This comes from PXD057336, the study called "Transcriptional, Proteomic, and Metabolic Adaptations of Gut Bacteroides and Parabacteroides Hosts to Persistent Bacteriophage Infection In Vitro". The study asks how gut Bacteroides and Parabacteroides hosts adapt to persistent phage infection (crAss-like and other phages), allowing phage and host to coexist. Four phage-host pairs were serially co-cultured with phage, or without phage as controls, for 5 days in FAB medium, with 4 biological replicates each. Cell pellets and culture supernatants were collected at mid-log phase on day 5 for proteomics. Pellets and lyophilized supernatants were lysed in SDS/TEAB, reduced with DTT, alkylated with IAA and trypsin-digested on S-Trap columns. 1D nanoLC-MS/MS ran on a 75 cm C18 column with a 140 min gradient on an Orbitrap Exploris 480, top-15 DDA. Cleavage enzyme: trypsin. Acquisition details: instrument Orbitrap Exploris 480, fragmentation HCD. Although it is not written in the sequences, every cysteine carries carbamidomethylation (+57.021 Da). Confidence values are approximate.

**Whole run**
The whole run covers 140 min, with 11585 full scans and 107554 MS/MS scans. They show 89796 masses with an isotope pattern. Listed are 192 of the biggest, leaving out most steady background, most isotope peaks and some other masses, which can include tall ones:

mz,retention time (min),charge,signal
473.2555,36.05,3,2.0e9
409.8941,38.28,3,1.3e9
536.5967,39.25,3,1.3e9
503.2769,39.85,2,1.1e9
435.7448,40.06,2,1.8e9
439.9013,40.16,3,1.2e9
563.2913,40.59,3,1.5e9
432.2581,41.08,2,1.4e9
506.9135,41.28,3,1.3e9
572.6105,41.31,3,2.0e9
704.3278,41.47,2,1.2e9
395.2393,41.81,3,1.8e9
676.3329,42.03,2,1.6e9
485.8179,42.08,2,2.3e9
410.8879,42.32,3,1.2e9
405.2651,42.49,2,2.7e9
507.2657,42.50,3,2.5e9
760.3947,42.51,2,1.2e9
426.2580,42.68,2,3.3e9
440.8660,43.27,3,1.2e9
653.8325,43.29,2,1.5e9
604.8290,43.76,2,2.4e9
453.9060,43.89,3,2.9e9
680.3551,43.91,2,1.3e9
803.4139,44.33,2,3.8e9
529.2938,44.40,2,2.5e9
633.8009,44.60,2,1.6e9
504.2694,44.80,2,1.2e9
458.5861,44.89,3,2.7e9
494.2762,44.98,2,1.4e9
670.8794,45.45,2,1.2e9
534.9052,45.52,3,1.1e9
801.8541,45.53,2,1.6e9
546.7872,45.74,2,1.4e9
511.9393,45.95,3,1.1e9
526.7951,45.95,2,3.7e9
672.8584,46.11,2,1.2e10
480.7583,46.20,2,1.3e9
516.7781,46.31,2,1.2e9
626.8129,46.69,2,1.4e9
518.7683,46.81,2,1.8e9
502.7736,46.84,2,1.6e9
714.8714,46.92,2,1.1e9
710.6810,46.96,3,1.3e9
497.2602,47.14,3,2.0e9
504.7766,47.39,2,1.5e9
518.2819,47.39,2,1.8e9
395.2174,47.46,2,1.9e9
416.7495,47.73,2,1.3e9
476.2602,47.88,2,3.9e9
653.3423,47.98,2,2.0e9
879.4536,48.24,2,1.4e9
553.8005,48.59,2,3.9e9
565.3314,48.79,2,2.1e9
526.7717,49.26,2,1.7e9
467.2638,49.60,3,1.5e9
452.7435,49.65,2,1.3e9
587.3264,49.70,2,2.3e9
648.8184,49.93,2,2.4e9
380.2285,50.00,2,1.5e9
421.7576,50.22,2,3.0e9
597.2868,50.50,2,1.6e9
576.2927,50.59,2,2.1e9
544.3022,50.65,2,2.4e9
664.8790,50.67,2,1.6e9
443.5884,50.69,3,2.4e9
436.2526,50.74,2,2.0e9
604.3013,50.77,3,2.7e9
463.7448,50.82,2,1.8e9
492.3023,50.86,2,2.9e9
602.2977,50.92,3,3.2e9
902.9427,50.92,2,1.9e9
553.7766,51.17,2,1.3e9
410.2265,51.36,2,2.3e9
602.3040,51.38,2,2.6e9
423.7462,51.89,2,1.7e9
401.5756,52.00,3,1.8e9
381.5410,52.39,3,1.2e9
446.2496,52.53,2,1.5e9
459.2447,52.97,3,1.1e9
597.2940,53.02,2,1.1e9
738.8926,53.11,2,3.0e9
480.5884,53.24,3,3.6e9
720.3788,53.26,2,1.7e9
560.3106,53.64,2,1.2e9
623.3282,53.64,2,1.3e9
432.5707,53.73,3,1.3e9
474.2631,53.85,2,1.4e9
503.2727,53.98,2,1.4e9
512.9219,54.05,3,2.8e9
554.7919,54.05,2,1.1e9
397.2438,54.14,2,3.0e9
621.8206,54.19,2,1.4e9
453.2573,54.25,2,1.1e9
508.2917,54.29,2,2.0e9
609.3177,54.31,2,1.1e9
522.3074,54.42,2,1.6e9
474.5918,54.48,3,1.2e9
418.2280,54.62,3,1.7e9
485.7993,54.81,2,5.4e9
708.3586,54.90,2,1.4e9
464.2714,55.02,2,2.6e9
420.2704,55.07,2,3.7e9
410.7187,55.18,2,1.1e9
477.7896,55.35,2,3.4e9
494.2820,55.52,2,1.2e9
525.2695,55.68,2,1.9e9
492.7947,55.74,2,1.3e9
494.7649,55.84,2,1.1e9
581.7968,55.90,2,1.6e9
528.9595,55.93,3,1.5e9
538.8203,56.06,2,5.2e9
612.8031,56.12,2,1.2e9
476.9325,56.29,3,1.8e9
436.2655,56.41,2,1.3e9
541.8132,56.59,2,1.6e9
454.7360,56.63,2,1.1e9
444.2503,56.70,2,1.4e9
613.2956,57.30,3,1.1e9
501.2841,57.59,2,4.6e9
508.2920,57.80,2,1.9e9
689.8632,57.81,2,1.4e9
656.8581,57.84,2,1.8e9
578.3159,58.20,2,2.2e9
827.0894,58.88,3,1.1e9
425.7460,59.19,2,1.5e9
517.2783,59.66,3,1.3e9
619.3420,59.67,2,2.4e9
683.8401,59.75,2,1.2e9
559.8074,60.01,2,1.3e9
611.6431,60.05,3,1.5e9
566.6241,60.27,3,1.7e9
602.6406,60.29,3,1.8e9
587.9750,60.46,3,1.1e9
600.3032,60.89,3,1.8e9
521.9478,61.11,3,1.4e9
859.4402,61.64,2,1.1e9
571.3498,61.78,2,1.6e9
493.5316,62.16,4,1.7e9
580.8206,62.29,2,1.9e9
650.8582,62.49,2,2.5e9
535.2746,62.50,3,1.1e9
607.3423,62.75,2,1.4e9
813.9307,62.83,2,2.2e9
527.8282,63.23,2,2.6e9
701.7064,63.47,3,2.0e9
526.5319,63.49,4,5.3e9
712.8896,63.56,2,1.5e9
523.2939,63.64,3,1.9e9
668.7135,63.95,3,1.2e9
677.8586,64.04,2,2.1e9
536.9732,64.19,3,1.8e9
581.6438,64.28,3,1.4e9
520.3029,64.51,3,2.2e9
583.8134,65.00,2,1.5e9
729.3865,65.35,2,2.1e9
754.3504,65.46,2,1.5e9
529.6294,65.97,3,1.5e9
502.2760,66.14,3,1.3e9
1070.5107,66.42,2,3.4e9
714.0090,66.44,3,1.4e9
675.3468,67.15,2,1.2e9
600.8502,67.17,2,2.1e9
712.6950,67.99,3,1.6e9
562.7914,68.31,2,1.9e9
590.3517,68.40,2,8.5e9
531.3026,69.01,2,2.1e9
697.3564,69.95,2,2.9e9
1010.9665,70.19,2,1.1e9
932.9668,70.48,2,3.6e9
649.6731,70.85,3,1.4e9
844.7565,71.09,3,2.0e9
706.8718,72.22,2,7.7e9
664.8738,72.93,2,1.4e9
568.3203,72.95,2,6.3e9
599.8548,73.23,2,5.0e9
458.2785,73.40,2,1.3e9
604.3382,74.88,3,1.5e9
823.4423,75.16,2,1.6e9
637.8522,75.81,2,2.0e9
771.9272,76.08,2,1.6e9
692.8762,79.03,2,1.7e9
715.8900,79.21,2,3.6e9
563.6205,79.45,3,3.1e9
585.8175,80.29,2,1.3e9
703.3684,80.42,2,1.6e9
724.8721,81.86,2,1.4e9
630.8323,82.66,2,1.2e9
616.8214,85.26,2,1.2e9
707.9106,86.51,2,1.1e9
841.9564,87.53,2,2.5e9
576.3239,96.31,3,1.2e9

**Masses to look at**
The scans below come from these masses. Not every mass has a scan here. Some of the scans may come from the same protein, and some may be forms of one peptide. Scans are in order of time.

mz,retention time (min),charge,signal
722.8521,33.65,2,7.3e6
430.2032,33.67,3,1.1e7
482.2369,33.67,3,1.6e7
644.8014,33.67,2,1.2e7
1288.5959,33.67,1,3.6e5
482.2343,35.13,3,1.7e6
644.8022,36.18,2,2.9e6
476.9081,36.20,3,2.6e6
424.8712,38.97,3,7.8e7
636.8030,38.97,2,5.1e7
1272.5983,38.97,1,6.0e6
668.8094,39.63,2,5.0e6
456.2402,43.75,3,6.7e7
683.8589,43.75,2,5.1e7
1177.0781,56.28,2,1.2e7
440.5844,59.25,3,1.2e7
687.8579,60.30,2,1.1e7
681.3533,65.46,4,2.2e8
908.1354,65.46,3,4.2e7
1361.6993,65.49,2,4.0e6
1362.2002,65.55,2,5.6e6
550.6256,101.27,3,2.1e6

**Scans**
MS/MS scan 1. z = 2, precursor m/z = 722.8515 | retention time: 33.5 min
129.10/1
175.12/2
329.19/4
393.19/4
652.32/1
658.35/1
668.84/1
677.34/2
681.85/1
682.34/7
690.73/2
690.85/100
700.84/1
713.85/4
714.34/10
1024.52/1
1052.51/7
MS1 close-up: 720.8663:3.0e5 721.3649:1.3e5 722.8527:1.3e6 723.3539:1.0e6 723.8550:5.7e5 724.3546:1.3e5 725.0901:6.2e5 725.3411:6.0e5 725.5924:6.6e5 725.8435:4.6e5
Ions assigned:
- y1+, 175.12
- y3+, 393.19
- b6+, 652.32
- b10+, 1052.51
- y3-CH4SO+, 329.19
- y6-CH4SO+, 658.35
- a10+, 1024.52
- parent-CH4SO++, 690.85
- parent-H2O++, 713.85
- parent-NH3++, 714.34
Top hit: RAGHTEATIDM[Oxidation]AR, 90%

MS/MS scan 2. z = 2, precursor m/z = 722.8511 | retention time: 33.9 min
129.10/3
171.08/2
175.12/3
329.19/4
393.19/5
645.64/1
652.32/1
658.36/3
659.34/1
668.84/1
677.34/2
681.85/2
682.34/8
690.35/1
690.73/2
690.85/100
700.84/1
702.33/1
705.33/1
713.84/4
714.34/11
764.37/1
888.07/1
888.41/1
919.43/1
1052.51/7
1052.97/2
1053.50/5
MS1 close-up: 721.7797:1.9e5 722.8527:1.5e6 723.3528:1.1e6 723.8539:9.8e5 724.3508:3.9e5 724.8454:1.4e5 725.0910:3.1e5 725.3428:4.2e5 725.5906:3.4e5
The same precursor as scan 1 and at about the same time. The peaks in common include that scan's b6+, b10+, y1+ and y3+.
Ions assigned:
- y1+, 175.12
- y3+, 393.19
- b6+, 652.32
- b10+, 1052.51
- y3-CH4SO+, 329.19
- y6-CH4SO+, 658.36
- y6-NH3+, 705.33
- parent-CH4SO++, 690.85
- parent-H2O++, 713.84
- parent-NH3++, 714.34
Top hit: RAGHTEATIDM[Oxidation]AR, 90%

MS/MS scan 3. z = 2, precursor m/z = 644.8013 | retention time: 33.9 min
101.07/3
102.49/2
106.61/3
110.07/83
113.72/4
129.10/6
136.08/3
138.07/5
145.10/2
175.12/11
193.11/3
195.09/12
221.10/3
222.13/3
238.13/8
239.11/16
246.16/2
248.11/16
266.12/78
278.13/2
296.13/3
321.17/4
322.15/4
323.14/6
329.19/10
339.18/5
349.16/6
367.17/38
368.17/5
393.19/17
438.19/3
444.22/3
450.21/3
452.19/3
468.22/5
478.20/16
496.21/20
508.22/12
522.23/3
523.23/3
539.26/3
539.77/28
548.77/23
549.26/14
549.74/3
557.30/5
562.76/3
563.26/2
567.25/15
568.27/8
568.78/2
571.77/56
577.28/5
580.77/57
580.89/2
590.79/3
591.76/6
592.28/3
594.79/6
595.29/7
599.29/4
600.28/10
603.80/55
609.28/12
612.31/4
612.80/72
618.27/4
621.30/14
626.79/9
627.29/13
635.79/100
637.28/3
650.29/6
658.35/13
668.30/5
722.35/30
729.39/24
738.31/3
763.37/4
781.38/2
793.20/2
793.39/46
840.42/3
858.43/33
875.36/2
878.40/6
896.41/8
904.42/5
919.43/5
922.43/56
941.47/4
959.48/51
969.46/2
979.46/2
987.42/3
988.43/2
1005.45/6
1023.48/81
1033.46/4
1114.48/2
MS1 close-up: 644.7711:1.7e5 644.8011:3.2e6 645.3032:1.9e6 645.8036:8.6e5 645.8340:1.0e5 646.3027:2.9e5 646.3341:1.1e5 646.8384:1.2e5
Against scan 2, the neutral mass is about 156.10 Da lighter. Recurring here: scan 2's y1+ and y3+. Shifted by that mass: that scan's b6+ to 496.21 (b5+ here), b10+ to 896.41 (b9+ here).
Ions assigned:
- y1+, 175.12
- y2+, 246.16
- y3+, 393.19
- y4+, 508.22
- y5+, 621.30
- y6+, 722.35
- y7+, 793.39
- y8+, 922.43
- y9+, 1023.48
- y10++, 580.77
- y11++, 609.28
- b3+, 266.12
- b4+, 367.17
- b5+, 496.21
- b6+, 567.25
- b7+, 668.30
- b8+, 781.38
- b9+, 896.41
- b10++, 522.23
- b11+, 1114.48
- y3-CH4SO+, 329.19
- y4-CH4SO+, 444.22
- y6-CH4SO+, 658.35
- y7-CH4SO+, 729.39
- y8-CH4SO+, 858.43
- y8-H2O+, 904.42
- y9-CH4SO+, 959.48
- y9-H2O+, 1005.45
- y10-CH4SO++, 548.77
- y10-H2O++, 571.77
- y11-CH4SO++, 577.28
- y11-H2O++, 600.28
- b3-H2O+, 248.11
- b4-H2O+, 349.16
- b5-H2O+, 478.20
- b7-H2O+, 650.29
- b8-H2O+, 763.37
- b9-H2O+, 878.40
- a2+, 101.07
- a3+, 238.13
- a4+, 339.18
- a5+, 468.22
- a6+, 539.26
- parent-CH4SO++, 612.80
- parent-H2O++, 635.79
- int GH, 195.09
- int HT-H2O, 221.10
- int HT, 239.11
- int GHT-H2O, 278.13
- int GHT, 296.13
- imm(H), 110.07
Top hit: AGHTEATIDM[Oxidation]AR, 99%

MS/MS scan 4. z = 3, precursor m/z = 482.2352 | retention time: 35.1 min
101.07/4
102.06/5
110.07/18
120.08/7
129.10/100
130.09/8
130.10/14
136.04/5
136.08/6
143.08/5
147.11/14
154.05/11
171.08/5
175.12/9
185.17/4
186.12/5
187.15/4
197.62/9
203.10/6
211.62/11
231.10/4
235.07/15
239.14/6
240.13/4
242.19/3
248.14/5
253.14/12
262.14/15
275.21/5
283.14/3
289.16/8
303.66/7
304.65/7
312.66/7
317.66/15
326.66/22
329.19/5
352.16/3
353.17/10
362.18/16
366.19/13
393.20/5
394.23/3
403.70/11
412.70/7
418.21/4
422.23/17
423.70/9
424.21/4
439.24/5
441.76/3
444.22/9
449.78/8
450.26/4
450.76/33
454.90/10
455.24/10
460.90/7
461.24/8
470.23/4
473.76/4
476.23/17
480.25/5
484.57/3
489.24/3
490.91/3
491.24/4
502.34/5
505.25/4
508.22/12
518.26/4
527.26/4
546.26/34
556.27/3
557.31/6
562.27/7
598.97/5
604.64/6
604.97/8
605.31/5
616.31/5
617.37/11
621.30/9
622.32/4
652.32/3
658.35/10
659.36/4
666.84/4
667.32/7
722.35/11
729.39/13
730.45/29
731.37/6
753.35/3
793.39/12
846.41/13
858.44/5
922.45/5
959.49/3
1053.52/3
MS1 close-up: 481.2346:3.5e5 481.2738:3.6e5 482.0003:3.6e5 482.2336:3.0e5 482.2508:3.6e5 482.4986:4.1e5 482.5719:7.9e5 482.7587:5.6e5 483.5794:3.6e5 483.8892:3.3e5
Same neutral mass as scan 2, at another charge. Shared peaks include that scan's b6+, y1+ and y3+.
Ions assigned:
- y1+, 175.12
- y3+, 393.20
- y4+, 508.22
- y5+, 621.30
- y6+, 722.35
- y7+, 793.39
- b4+, 422.23
- b4++, 211.62
- b5++, 262.14
- b6+, 652.32
- b6++, 326.66
- b7++, 362.18
- b8++, 412.70
- y3-CH4SO+, 329.19
- y4-CH4SO+, 444.22
- y5-CH4SO+, 557.31
- y7-CH4SO+, 729.39
- y8-CH4SO+, 858.44
- b4-NH3++, 203.10
- b5-H2O++, 253.14
- b6-H2O++, 317.66
- b7-H2O++, 353.17
- b8-H2O++, 403.70
- a4+, 394.23
- parent-CH4SO+++, 460.90
- parent-H2O+++, 476.23
- imm(E), 102.06
- imm(H), 110.07
- parent-CH4SO+++ isotope, 461.24
Top hit: RAGHTEATIDM[Oxidation]AR, 99%

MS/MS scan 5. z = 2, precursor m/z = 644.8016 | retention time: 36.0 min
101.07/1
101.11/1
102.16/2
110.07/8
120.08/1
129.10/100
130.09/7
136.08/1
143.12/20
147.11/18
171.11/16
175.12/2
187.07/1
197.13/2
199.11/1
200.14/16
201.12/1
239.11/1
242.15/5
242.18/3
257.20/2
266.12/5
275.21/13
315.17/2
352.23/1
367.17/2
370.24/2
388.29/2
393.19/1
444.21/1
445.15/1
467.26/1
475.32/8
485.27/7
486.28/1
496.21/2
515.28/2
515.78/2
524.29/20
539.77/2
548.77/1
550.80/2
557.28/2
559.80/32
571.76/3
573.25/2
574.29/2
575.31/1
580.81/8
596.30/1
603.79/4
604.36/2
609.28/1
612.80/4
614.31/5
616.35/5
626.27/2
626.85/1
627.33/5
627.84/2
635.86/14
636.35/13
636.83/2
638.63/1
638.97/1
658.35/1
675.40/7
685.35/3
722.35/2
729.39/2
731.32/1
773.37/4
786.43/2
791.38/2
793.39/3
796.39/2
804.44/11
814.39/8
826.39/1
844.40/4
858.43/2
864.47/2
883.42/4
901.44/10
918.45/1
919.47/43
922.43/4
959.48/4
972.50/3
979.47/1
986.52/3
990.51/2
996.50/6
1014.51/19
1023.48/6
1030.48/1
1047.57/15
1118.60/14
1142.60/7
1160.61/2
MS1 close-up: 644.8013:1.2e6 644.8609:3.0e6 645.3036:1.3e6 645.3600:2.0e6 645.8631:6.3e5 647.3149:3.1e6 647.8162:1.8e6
Same precursor as scan 3, but 2 min later. The peaks in common include that scan's b5+, y1+, y3+, y6+, y7+, y8+, y9+ and y11++.
Ions assigned:
- y1+, 175.12
- y3+, 393.19
- y6+, 722.35
- y7+, 793.39
- y8+, 922.43
- y9+, 1023.48
- y11++, 609.28
- b3+, 266.12
- b4+, 367.17
- b5+, 496.21
- y6-CH4SO+, 658.35
- y7-CH4SO+, 729.39
- y8-CH4SO+, 858.43
- y9-CH4SO+, 959.48
- y10-H2O++, 571.76
- a2+, 101.07
- parent-CH4SO++, 612.80
- imm(H), 110.07
Top hit: AGHTEATIDM[Oxidation]AR, 90%

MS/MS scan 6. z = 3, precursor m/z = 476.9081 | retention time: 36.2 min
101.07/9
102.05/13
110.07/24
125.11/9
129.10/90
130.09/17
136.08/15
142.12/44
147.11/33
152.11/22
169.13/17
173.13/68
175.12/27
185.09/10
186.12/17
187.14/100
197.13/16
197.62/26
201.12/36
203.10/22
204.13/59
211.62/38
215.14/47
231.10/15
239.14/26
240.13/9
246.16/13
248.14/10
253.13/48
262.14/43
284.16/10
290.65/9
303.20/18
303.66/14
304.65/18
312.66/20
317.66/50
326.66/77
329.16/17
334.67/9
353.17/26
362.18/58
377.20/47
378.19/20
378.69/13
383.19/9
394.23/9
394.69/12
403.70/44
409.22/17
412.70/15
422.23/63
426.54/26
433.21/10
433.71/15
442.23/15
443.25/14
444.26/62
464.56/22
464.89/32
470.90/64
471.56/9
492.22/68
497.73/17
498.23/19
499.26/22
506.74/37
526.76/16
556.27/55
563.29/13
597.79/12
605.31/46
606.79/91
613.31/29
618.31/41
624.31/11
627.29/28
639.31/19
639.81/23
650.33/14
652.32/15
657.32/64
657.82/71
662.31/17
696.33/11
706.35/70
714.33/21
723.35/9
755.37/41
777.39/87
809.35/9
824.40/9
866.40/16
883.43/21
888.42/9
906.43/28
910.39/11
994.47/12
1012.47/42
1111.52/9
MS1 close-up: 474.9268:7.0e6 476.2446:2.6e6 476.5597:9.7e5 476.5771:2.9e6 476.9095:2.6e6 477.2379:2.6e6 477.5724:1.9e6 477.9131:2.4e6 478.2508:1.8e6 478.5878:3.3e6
Relative to scan 4, this peptide measures about 15.98 Da lighter. Shared peaks include that scan's b4+, b4++, b5++, b6+, b6++, b7++, b8++ and y1+. Moved by the same mass: that scan's y5+ to 605.31, y6+ to 706.35, y7+ to 777.39.
Ions assigned:
- y1+, 175.12
- y2+, 246.16
- y3+, 377.20
- y4+, 492.22
- y5+, 605.31
- y6+, 706.35
- y7+, 777.39
- y8+, 906.43
- b4+, 422.23
- b4++, 211.62
- b5++, 262.14
- b6+, 652.32
- b6++, 326.66
- b7+, 723.35
- b7++, 362.18
- b8+, 824.40
- b8++, 412.70
- b10++, 526.76
- y8-H2O+, 888.42
- b4-NH3++, 203.10
- b5-H2O++, 253.13
- b6-H2O++, 317.66
- b7-H2O++, 353.17
- b8-H2O++, 403.70
- a4+, 394.23
- parent-H2O+++, 470.90
- imm(E), 102.05
- imm(H), 110.07
Top hit: RAGHTEATIDMAR, 90%
Probable co-eluting peptide: LTTVEQHGEEVGK, charge 3, m/z 476.24; its peaks: y1+ 147.11, y2+ 204.13, b2+ 215.14, y3+ 303.20, y6+ 618.31, y7+ 755.37, y8+ 883.43, y9+ 1012.47

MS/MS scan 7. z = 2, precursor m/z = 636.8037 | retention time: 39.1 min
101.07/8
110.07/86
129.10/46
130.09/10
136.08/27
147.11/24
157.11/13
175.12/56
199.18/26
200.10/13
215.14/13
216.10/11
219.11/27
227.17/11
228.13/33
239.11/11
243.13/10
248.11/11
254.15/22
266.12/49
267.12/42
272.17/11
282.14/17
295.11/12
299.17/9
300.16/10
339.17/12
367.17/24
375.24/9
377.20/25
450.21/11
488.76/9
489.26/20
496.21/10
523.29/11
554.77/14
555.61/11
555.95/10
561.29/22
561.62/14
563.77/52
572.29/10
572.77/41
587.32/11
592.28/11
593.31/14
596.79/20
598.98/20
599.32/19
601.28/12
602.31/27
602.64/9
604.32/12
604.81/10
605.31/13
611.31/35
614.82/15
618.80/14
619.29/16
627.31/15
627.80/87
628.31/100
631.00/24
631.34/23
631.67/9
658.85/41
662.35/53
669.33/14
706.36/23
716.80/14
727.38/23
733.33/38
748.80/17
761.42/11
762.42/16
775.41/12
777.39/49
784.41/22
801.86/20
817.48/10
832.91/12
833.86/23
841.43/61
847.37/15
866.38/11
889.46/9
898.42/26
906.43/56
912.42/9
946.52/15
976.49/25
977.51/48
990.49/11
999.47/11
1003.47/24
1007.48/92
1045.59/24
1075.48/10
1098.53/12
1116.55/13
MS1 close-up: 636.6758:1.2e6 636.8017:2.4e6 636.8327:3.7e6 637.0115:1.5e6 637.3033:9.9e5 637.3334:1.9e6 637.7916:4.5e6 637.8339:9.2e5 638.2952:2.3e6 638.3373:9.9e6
Relative to scan 3, the neutral mass is about 16.00 Da lighter. Recurring here: that scan's b3+, b4+, b5+ and y1+. Shifted by that mass: scan 3's y3+ to 377.20, y5+ to 605.31, y6+ to 706.36, y7+ to 777.39, y8+ to 906.43.
Ions assigned:
- y1+, 175.12
- y3+, 377.20
- y5+, 605.31
- y6+, 706.36
- y7+, 777.39
- y8+, 906.43
- y9+, 1007.48
- y10++, 572.77
- y11++, 601.28
- b3+, 266.12
- b4+, 367.17
- b5+, 496.21
- y1-H2O+, 157.11
- y10-H2O++, 563.77
- y11-H2O++, 592.28
- b3-H2O+, 248.11
- a2+, 101.07
- parent-H2O++, 627.80
- imm(H), 110.07
Top hit: AGHTEATIDMAR, 99%
Probable co-eluting peptide: QAVENPADGAM[Oxidation]R, charge 2, m/z 637.79; its peaks: b2+ 200.10, b3+ 299.17, y4+ 450.21, y7+ 733.33, y8+ 847.37, y10+ 1075.48

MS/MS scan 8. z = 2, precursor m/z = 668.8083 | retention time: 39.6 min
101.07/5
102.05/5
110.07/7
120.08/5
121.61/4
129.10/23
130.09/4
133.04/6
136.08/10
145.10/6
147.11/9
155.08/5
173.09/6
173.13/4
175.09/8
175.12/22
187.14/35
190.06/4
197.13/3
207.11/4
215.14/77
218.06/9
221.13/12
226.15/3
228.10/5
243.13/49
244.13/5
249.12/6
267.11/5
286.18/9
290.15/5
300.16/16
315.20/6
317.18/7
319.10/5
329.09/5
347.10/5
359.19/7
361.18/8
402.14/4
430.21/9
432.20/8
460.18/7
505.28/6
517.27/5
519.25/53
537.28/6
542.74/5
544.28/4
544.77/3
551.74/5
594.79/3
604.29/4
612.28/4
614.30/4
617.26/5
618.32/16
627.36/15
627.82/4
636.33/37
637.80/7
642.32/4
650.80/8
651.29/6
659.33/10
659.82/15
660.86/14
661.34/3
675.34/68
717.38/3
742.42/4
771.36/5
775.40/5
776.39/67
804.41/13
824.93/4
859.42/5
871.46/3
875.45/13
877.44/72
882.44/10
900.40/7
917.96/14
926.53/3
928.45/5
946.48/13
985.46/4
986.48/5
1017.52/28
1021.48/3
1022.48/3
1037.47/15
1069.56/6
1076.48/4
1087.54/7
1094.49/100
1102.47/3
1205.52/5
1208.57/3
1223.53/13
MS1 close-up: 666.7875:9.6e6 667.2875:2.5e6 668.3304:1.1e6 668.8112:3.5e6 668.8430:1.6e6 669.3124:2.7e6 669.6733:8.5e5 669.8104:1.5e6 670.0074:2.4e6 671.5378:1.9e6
Ions assigned:
- y1+, 175.12
- y2+, 290.15
- y3+, 361.18
- y5+, 519.25
- y6+, 618.32
- y7+, 675.34
- y8+, 776.39
- y9+, 877.44
- y10+, 1037.47
- y11+, 1094.49
- y12+, 1223.53
- b2+, 243.13
- b3+, 300.16
- b4+, 460.18
- y9-H2O+, 859.42
- y9-H2O++, 430.21
- y11-H2O+, 1076.48
- y12-H2O+, 1205.52
- a2+, 215.14
- int GC-CO, 190.06
- int GC, 218.06
- int GCT, 319.10
- int EGC-H2O, 329.09
- int EGC, 347.10
- int TTGV, 359.19
- imm(E), 102.05
- imm(C(cam)), 133.04
Top hit: LEGCTTGVSAADR, 99%

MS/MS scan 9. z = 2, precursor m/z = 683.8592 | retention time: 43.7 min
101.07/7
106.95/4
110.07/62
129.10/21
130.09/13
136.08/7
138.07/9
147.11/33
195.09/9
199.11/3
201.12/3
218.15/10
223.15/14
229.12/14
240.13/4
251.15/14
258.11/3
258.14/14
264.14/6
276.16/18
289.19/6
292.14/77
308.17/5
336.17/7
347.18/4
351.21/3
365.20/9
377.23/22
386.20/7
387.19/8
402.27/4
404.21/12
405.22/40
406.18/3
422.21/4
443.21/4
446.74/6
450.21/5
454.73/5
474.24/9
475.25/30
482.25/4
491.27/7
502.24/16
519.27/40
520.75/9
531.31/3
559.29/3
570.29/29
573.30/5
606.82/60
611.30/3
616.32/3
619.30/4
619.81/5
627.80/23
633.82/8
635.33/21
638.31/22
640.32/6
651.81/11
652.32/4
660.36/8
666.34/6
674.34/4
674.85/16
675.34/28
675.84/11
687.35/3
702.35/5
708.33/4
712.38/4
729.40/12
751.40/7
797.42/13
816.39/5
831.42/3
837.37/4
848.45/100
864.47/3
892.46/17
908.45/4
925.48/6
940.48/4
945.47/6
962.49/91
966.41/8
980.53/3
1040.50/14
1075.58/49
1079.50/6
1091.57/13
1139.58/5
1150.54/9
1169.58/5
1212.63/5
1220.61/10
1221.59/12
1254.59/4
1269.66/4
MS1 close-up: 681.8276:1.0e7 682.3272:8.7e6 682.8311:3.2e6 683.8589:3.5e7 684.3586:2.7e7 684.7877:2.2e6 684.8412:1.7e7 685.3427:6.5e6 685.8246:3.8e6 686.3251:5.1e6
Ions assigned:
- y1+, 147.11
- y2+, 276.16
- y3+, 404.21
- y4+, 475.25
- y5+, 638.31
- y6+, 751.40
- y7+, 848.45
- y8+, 962.49
- y9+, 1075.58
- y10+, 1212.63
- y10++, 606.82
- y11+, 1269.66
- y11++, 635.33
- b3+, 292.14
- b4+, 405.22
- b5+, 519.27
- b6+, 616.32
- b7+, 729.40
- b8+, 892.46
- b8++, 446.74
- b9++, 482.25
- b10+, 1091.57
- b11+, 1220.61
- y1-H2O+, 129.10
- y1-NH3+, 130.09
- y2-H2O+, 258.14
- y3-H2O+, 386.20
- y3-NH3+, 387.19
- y7-NH3+, 831.42
- y8-NH3+, 945.47
- b5-NH3+, 502.24
- b7-NH3+, 712.38
- a3+, 264.14
- a4+, 377.23
- a5+, 491.27
- a8+, 864.47
- parent-H2O++, 674.85
- parent-NH3++, 675.34
- int GH, 195.09
- int HI-CO, 223.15
- int HI, 251.15
- int QE, 258.11
- int GHI, 308.17
- int GHIN, 422.21
- int PLYAQ, 573.30
- int PLYAQE, 702.35
- imm(Q), 101.07
- imm(H), 110.07
- imm(Y), 136.08
Top hit: PGHINPLYAQEK, 99%

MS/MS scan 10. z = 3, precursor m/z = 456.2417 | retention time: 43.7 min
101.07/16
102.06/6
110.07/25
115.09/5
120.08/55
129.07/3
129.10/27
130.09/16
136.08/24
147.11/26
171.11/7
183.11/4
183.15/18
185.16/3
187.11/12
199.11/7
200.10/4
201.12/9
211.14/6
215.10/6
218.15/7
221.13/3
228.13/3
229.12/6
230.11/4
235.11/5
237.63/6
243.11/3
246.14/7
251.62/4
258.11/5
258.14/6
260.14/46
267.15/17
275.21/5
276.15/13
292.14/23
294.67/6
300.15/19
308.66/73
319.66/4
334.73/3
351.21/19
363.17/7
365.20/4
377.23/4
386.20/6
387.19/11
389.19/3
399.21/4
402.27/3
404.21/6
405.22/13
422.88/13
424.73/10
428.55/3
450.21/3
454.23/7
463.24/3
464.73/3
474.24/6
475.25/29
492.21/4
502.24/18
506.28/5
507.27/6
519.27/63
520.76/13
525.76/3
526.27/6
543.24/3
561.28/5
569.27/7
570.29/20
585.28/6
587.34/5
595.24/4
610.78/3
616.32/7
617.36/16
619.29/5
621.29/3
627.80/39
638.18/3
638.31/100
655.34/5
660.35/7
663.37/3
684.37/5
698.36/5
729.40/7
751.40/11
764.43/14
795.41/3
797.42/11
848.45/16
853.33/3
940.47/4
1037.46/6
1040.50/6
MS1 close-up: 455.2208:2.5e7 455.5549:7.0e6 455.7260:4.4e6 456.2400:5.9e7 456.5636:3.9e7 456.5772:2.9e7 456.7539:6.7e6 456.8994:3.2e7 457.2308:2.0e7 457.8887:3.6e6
Same neutral mass as scan 9, at another charge and at about the same time. Recurring here: that scan's b7+, y1+, y2+, y3+, y4+, y5+, y6+ and y7+.
Ions assigned:
- y1+, 147.11
- y2+, 276.15
- y3+, 404.21
- y4+, 475.25
- y5+, 638.31
- y5++, 319.66
- y6+, 751.40
- y7+, 848.45
- y7++, 424.73
- b3+, 292.14
- b4+, 405.22
- b5+, 519.27
- b5++, 260.14
- b6+, 616.32
- b6++, 308.66
- b7+, 729.40
- y1-H2O+, 129.10
- y1-NH3+, 130.09
- y2-H2O+, 258.14
- y3-H2O+, 386.20
- y3-NH3+, 387.19
- y5-NH3+, 621.29
- b5-NH3+, 502.24
- b5-NH3++, 251.62
- b6-NH3++, 300.15
- a4+, 377.23
- int PL-CO, 183.15
- int AQ, 200.10
- int PL, 211.14
- int IN, 228.13
- int QE-CO, 230.11
- int YA, 235.11
- int QE, 258.11
- int YAQ, 363.17
- int YAQE, 492.21
- imm(Q), 101.07
- imm(E), 102.06
- imm(H), 110.07
- imm(Y), 136.08
Top hit: PGHINPLYAQEK, 99%

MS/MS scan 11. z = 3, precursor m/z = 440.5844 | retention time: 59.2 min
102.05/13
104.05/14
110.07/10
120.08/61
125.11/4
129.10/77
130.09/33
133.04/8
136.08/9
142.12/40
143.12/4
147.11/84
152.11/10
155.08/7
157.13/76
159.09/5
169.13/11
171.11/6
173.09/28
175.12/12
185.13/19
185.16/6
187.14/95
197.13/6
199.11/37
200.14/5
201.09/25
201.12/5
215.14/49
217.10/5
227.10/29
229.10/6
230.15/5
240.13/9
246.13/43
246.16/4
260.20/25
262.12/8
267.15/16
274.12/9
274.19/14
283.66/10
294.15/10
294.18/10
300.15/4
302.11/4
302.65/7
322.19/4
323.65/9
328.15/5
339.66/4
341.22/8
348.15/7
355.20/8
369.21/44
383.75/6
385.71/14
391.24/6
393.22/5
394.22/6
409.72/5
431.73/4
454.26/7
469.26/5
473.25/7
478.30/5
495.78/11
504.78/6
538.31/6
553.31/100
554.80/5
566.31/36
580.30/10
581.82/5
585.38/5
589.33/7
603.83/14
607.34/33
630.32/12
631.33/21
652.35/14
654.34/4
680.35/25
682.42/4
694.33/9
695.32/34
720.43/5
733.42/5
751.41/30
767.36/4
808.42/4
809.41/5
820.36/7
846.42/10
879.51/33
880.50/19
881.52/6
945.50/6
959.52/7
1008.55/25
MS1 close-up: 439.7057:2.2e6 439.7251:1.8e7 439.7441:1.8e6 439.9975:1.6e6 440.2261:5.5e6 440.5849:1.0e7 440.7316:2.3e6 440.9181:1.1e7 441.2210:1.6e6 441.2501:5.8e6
Ions assigned:
- y1+, 147.11
- y2+, 260.20
- y3+, 391.24
- y4+, 538.31
- y5+, 652.35
- y6+, 751.41
- y7+, 879.51
- y8+, 1008.55
- y8++, 504.78
- y9++, 553.31
- y9+++, 369.21
- y10++, 603.83
- b2+, 215.14
- y1-H2O+, 129.10
- y1-NH3+, 130.09
- y8-H2O++, 495.78
- b2-H2O+, 197.13
- b3-H2O+, 294.18
- a2+, 187.14
- int TPE, 328.15
- int PEK, 355.20
- int PEKV, 454.26
- imm(E), 102.05
- imm(M), 104.05
- imm(F), 120.08
Top hit: ITPEKVNFMLK, 99%

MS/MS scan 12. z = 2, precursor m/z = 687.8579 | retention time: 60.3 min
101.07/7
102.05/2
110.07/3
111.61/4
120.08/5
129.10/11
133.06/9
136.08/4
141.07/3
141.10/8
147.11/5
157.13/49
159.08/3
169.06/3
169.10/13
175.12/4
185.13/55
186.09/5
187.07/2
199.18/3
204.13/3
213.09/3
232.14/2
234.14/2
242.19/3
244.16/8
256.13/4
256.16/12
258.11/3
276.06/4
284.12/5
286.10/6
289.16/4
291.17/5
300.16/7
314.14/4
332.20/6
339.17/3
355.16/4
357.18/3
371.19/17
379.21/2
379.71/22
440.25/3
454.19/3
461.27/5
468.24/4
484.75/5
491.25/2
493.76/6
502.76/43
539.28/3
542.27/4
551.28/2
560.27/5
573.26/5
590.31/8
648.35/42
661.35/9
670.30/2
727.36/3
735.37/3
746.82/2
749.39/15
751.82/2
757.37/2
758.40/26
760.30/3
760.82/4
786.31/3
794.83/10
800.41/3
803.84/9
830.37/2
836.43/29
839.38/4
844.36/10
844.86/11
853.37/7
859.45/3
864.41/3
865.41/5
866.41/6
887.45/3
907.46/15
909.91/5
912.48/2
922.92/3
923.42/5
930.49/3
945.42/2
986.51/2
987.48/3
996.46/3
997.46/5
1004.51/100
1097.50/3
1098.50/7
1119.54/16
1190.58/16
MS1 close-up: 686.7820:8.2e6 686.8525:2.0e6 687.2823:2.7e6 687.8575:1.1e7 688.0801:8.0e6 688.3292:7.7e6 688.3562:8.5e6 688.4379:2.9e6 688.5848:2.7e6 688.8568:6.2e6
Ions assigned:
- y1+, 175.12
- y2+, 232.14
- y3+, 379.21
- y6+, 648.35
- y7+, 749.39
- y8+, 836.43
- y9+, 907.46
- y10+, 1004.51
- y10++, 502.76
- y11+, 1119.54
- y11++, 560.27
- y12+, 1190.58
- b2+, 185.13
- b3+, 256.16
- b4+, 371.19
- b5+, 468.24
- b6+, 539.28
- b8+, 727.36
- y10-H2O+, 986.51
- y10-NH3+, 987.48
- y10-H2O++, 493.76
- a2+, 157.13
- a5+, 440.25
- int AS-H2O, 141.07
- int PA-CO, 141.10
- int AS, 159.08
- int PA, 169.10
- int AD, 187.07
- int DP, 213.09
- int PAS, 256.13
- int ADP, 284.12
- int LAD, 300.16
- int ADPA, 355.16
- int PAST, 357.18
- imm(F), 120.08
Top hit: ALADPASTPATFGR, 99%

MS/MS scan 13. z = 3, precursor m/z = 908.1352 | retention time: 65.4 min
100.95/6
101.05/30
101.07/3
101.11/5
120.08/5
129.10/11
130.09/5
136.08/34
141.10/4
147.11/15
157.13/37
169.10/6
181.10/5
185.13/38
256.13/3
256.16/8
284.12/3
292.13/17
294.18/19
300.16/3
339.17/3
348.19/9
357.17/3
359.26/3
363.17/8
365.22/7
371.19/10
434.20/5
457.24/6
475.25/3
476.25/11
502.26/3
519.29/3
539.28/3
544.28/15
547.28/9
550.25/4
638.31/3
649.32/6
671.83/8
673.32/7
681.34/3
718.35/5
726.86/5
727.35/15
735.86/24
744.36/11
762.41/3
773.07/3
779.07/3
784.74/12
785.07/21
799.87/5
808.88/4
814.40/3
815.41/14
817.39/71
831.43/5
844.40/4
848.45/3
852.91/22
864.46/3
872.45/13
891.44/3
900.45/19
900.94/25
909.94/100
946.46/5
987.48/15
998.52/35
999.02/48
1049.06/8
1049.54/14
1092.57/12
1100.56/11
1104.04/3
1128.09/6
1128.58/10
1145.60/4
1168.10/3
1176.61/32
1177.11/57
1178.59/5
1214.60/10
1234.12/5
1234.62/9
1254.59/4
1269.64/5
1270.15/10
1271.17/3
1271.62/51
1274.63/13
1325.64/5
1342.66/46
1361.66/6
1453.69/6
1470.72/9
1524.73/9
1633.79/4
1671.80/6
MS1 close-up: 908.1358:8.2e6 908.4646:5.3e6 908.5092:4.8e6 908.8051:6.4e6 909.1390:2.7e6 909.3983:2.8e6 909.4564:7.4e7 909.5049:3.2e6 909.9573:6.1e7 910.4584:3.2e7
Against scan 12, this peptide measures about 1347.68 Da heavier. Shared peaks include that scan's b2+, b3+, b4+, b6+ and b8+. Shifted by that mass, divided by the ion's charge: that scan's y10++ to 1176.61 (y22++ here), y11++ to 1234.12 (y23++ here).
Ions assigned:
- y1+, 147.11
- y4+, 475.25
- y5+, 638.31
- y7+, 848.45
- y11+, 1269.64
- y18++, 998.52
- y19++, 1049.06
- y20++, 1092.57
- y21++, 1128.09
- y22++, 1176.61
- y23++, 1234.12
- b2+, 185.13
- b3+, 256.16
- b4+, 371.19
- b6+, 539.28
- b8+, 727.35
- y1-H2O+, 129.10
- y1-NH3+, 130.09
- y4-H2O+, 457.24
- y7-NH3+, 831.43
- y22-NH3++, 1168.10
- b17-H2O++, 815.41
- b18-NH3++, 872.45
- a2+, 157.13
- int PAS, 256.13
- int ADP, 284.12
- int LAD, 300.16
- int LYA, 348.19
- int PAST, 357.17
- int YAQ, 363.17
- int LYAQ, 476.25
- imm(Q), 101.07
- imm(K), 101.11
- imm(F), 120.08
- imm(Y), 136.08
- y18++ isotope, 999.02
- y21++ isotope, 1128.58
- y22++ isotope, 1177.11
- y23++ isotope, 1234.62
Top hit: ALADPASTPATFGRPGHINPLYAQEK, 90%

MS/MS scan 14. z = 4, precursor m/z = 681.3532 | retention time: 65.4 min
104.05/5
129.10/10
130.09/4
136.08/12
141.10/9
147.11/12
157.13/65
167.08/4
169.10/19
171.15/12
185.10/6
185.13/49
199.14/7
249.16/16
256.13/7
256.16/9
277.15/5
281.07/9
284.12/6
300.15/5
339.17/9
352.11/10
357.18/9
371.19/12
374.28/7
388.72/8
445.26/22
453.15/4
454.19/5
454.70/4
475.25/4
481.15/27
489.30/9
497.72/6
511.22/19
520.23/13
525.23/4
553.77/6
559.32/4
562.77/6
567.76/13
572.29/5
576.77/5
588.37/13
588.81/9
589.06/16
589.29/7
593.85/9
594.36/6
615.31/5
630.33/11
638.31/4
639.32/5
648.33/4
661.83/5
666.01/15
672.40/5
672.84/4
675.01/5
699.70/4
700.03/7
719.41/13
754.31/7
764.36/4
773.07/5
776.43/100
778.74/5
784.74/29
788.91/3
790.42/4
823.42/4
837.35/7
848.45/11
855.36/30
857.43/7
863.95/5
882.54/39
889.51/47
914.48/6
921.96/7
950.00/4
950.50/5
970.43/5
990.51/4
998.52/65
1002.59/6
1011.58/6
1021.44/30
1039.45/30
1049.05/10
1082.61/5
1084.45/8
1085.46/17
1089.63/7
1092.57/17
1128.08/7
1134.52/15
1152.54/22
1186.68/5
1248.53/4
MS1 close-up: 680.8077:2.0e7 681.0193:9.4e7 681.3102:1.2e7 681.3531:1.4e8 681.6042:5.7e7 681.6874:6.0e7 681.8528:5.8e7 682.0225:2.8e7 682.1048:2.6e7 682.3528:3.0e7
Same neutral mass as scan 13, at another charge and at about the same time. Recurring here: scan 13's y1+, y4+, y5+, y7+, y18++, y19++, y20++ and y21++.
Ions assigned:
- y1+, 147.11
- y4+, 475.25
- y5+, 638.31
- y7+, 848.45
- y14++, 790.42
- y15++, 863.95
- y16++, 914.48
- y17++, 950.00
- y18++, 998.52
- y18+++, 666.01
- y19++, 1049.05
- y19+++, 699.70
- y20++, 1092.57
- y21++, 1128.08
- y22+++, 784.74
- b2+, 185.13
- b3+, 256.16
- b4+, 371.19
- y1-H2O+, 129.10
- y1-NH3+, 130.09
- a2+, 157.13
- int PAS, 256.13
- int ADP, 284.12
- int LAD, 300.15
- int PAST, 357.18
- imm(Y), 136.08
- y19+++ isotope, 700.03
- y17++ isotope, 950.50
Top hit: ALADPASTPATFGRPGHINPLYAQEK, 99%
Probable co-eluting peptide: VVEHECTPSILGMVDKVK, charge 3, m/z 681.02; its peaks: b2+ 199.14, y3+ 374.28, y4+ 489.30, y5+ 588.37, y6+ 719.41, b6+ 754.31, y7+ 776.43, b7+ 855.36, y8+ 889.51, b9+ 1039.45, y10+ 1089.63, b10+ 1152.54, y11+ 1186.68

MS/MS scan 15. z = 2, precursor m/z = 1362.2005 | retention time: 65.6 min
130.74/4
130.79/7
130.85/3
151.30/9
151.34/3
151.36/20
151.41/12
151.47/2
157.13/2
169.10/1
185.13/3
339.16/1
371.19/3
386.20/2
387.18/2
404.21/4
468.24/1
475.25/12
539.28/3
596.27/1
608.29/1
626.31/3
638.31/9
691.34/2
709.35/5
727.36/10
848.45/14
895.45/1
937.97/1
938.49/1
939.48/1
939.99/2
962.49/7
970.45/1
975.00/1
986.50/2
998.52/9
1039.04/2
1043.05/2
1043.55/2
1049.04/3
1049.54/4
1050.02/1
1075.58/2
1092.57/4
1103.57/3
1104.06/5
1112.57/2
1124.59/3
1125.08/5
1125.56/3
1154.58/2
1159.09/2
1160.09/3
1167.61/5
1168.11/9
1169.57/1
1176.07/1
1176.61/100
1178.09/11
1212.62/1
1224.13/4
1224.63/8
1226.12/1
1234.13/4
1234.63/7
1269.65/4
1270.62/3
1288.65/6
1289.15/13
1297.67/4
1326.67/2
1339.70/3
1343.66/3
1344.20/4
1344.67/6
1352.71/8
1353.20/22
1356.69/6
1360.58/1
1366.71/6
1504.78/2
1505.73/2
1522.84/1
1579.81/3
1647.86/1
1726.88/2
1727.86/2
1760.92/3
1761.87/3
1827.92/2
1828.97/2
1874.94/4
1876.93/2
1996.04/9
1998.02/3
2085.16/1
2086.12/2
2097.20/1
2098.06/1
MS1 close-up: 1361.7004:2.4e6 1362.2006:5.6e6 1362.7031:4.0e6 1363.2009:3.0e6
Ions assigned:
- y3+, 404.21
- y4+, 475.25
- y5+, 638.31
- y7+, 848.45
- y8+, 962.49
- y9+, 1075.58
- y10+, 1212.62
- y11+, 1269.65
- y12+, 1366.71
- y13+, 1522.84
- y14+, 1579.81
- y15+, 1726.88
- y16+, 1827.92
- y18+, 1996.04
- y18++, 998.52
- y19++, 1049.04
- y20++, 1092.57
- y22++, 1176.61
- y23++, 1234.13
- b2+, 185.13
- b4+, 371.19
- b5+, 468.24
- b6+, 539.28
- b7+, 626.31
- b8+, 727.36
- b10+, 895.45
- b14+, 1356.69
- b18+, 1760.92
- b19+, 1874.94
- b19++, 937.97
- b20++, 986.50
- b21++, 1043.05
- b22++, 1124.59
- b23++, 1160.09
- b24++, 1224.13
- b25++, 1288.65
- y3-H2O+, 386.20
- y3-NH3+, 387.18
- y13-H2O+, 1504.78
- y22-H2O++, 1167.61
- y22-NH3++, 1168.11
- b8-H2O+, 709.35
- b12-H2O+, 1125.56
- a2+, 157.13
- parent-H2O++, 1352.71
- parent-NH3++, 1353.20
- int PA, 169.10
- b21++ isotope, 1043.55
- y19++ isotope, 1049.54
- b24++ isotope, 1224.63
- y23++ isotope, 1234.63
- b25++ isotope, 1289.15
Top hit: ALADPASTPATFGRPGHINPLYAQEK picked at isotope +1, 99%

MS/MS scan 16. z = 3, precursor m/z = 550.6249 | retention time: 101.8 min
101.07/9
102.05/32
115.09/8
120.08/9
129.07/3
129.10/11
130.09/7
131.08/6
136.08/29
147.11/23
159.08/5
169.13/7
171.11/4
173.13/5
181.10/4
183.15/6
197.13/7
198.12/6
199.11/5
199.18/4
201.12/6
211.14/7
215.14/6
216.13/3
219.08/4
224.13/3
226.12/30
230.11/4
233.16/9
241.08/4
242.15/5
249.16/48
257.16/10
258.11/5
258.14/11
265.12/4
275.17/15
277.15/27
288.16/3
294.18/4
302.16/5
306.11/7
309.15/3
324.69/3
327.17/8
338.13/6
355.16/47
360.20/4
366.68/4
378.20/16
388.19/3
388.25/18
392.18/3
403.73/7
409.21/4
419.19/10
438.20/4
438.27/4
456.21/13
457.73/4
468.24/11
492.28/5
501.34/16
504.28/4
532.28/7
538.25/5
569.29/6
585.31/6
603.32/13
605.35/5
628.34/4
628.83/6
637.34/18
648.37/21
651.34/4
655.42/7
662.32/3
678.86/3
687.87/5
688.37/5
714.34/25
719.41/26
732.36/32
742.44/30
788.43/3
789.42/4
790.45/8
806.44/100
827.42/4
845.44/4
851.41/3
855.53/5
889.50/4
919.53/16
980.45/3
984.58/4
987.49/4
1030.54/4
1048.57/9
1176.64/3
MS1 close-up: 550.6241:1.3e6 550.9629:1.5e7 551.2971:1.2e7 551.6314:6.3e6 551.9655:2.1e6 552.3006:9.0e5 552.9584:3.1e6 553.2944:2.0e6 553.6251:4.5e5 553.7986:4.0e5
Ions assigned:
- y1+, 147.11
- y2+, 294.18
- y3+, 409.21
- y4+, 538.25
- y5+, 651.34
- y7+, 851.41
- y8+, 980.45
- b12++, 678.86
- y1-H2O+, 129.10
- y1-NH3+, 130.09
- y2-NH3+, 277.15
- y3-NH3+, 392.18
- b2-NH3+, 211.14
- b4-H2O+, 438.27
- imm(E), 102.05
- imm(F), 120.08
Top hit: VKLDTIEEAIEDFK, 85%
Probable co-eluting peptide: LYTPQEISAM[Oxidation]ILQK, charge 3, m/z 550.96; its peaks: y2+ 275.17, b3+ 378.20, y3+ 388.25, y4+ 501.34, b5+ 603.32, y5+ 648.37, y6+ 719.41, b6+ 732.36, y7+ 806.44, b7+ 845.44, y8+ 919.53, y9+ 1048.57, y10+ 1176.64

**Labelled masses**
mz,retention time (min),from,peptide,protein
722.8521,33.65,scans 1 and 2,RAGHTEATIDM[Oxidation]AR,ribBA
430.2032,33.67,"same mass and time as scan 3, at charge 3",AGHTEATIDM[Oxidation]AR,ribBA
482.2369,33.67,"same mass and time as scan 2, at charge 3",RAGHTEATIDM[Oxidation]AR,ribBA
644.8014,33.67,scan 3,AGHTEATIDM[Oxidation]AR,ribBA
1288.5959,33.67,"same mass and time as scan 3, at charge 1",AGHTEATIDM[Oxidation]AR,ribBA
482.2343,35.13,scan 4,RAGHTEATIDM[Oxidation]AR,ribBA
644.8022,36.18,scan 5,AGHTEATIDM[Oxidation]AR,ribBA
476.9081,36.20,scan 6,RAGHTEATIDMAR,ribBA
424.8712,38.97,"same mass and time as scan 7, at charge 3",AGHTEATIDMAR,ribBA
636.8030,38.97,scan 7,AGHTEATIDMAR,ribBA
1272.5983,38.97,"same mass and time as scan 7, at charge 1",AGHTEATIDMAR,ribBA
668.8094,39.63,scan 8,LEGCTTGVSAADR,ribBA
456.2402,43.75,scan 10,PGHINPLYAQEK,ribBA
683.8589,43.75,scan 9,PGHINPLYAQEK,ribBA
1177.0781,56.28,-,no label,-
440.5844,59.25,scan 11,ITPEKVNFMLK,ribBA
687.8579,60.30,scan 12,ALADPASTPATFGR,ribBA
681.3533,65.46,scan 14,ALADPASTPATFGRPGHINPLYAQEK,ribBA
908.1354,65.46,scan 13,ALADPASTPATFGRPGHINPLYAQEK,ribBA
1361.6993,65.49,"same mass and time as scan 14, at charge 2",ALADPASTPATFGRPGHINPLYAQEK,ribBA
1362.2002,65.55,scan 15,ALADPASTPATFGRPGHINPLYAQEK picked at isotope +1,ribBA
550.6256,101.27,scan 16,VKLDTIEEAIEDFK,ribBA

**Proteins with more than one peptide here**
- Scans 1, 2, 3, 4, 5, 6, 7, 8, 9, 10, 11, 12, 13, 14, 15 and 16: 8 peptides of Riboflavin biosynthesis protein RibBA (ribBA, A0A415AB67, Bacteroides intestinalis). These scans cover residues 4-17, 43-53, 95-107, 113-138 and 143-155 of its 404 residues.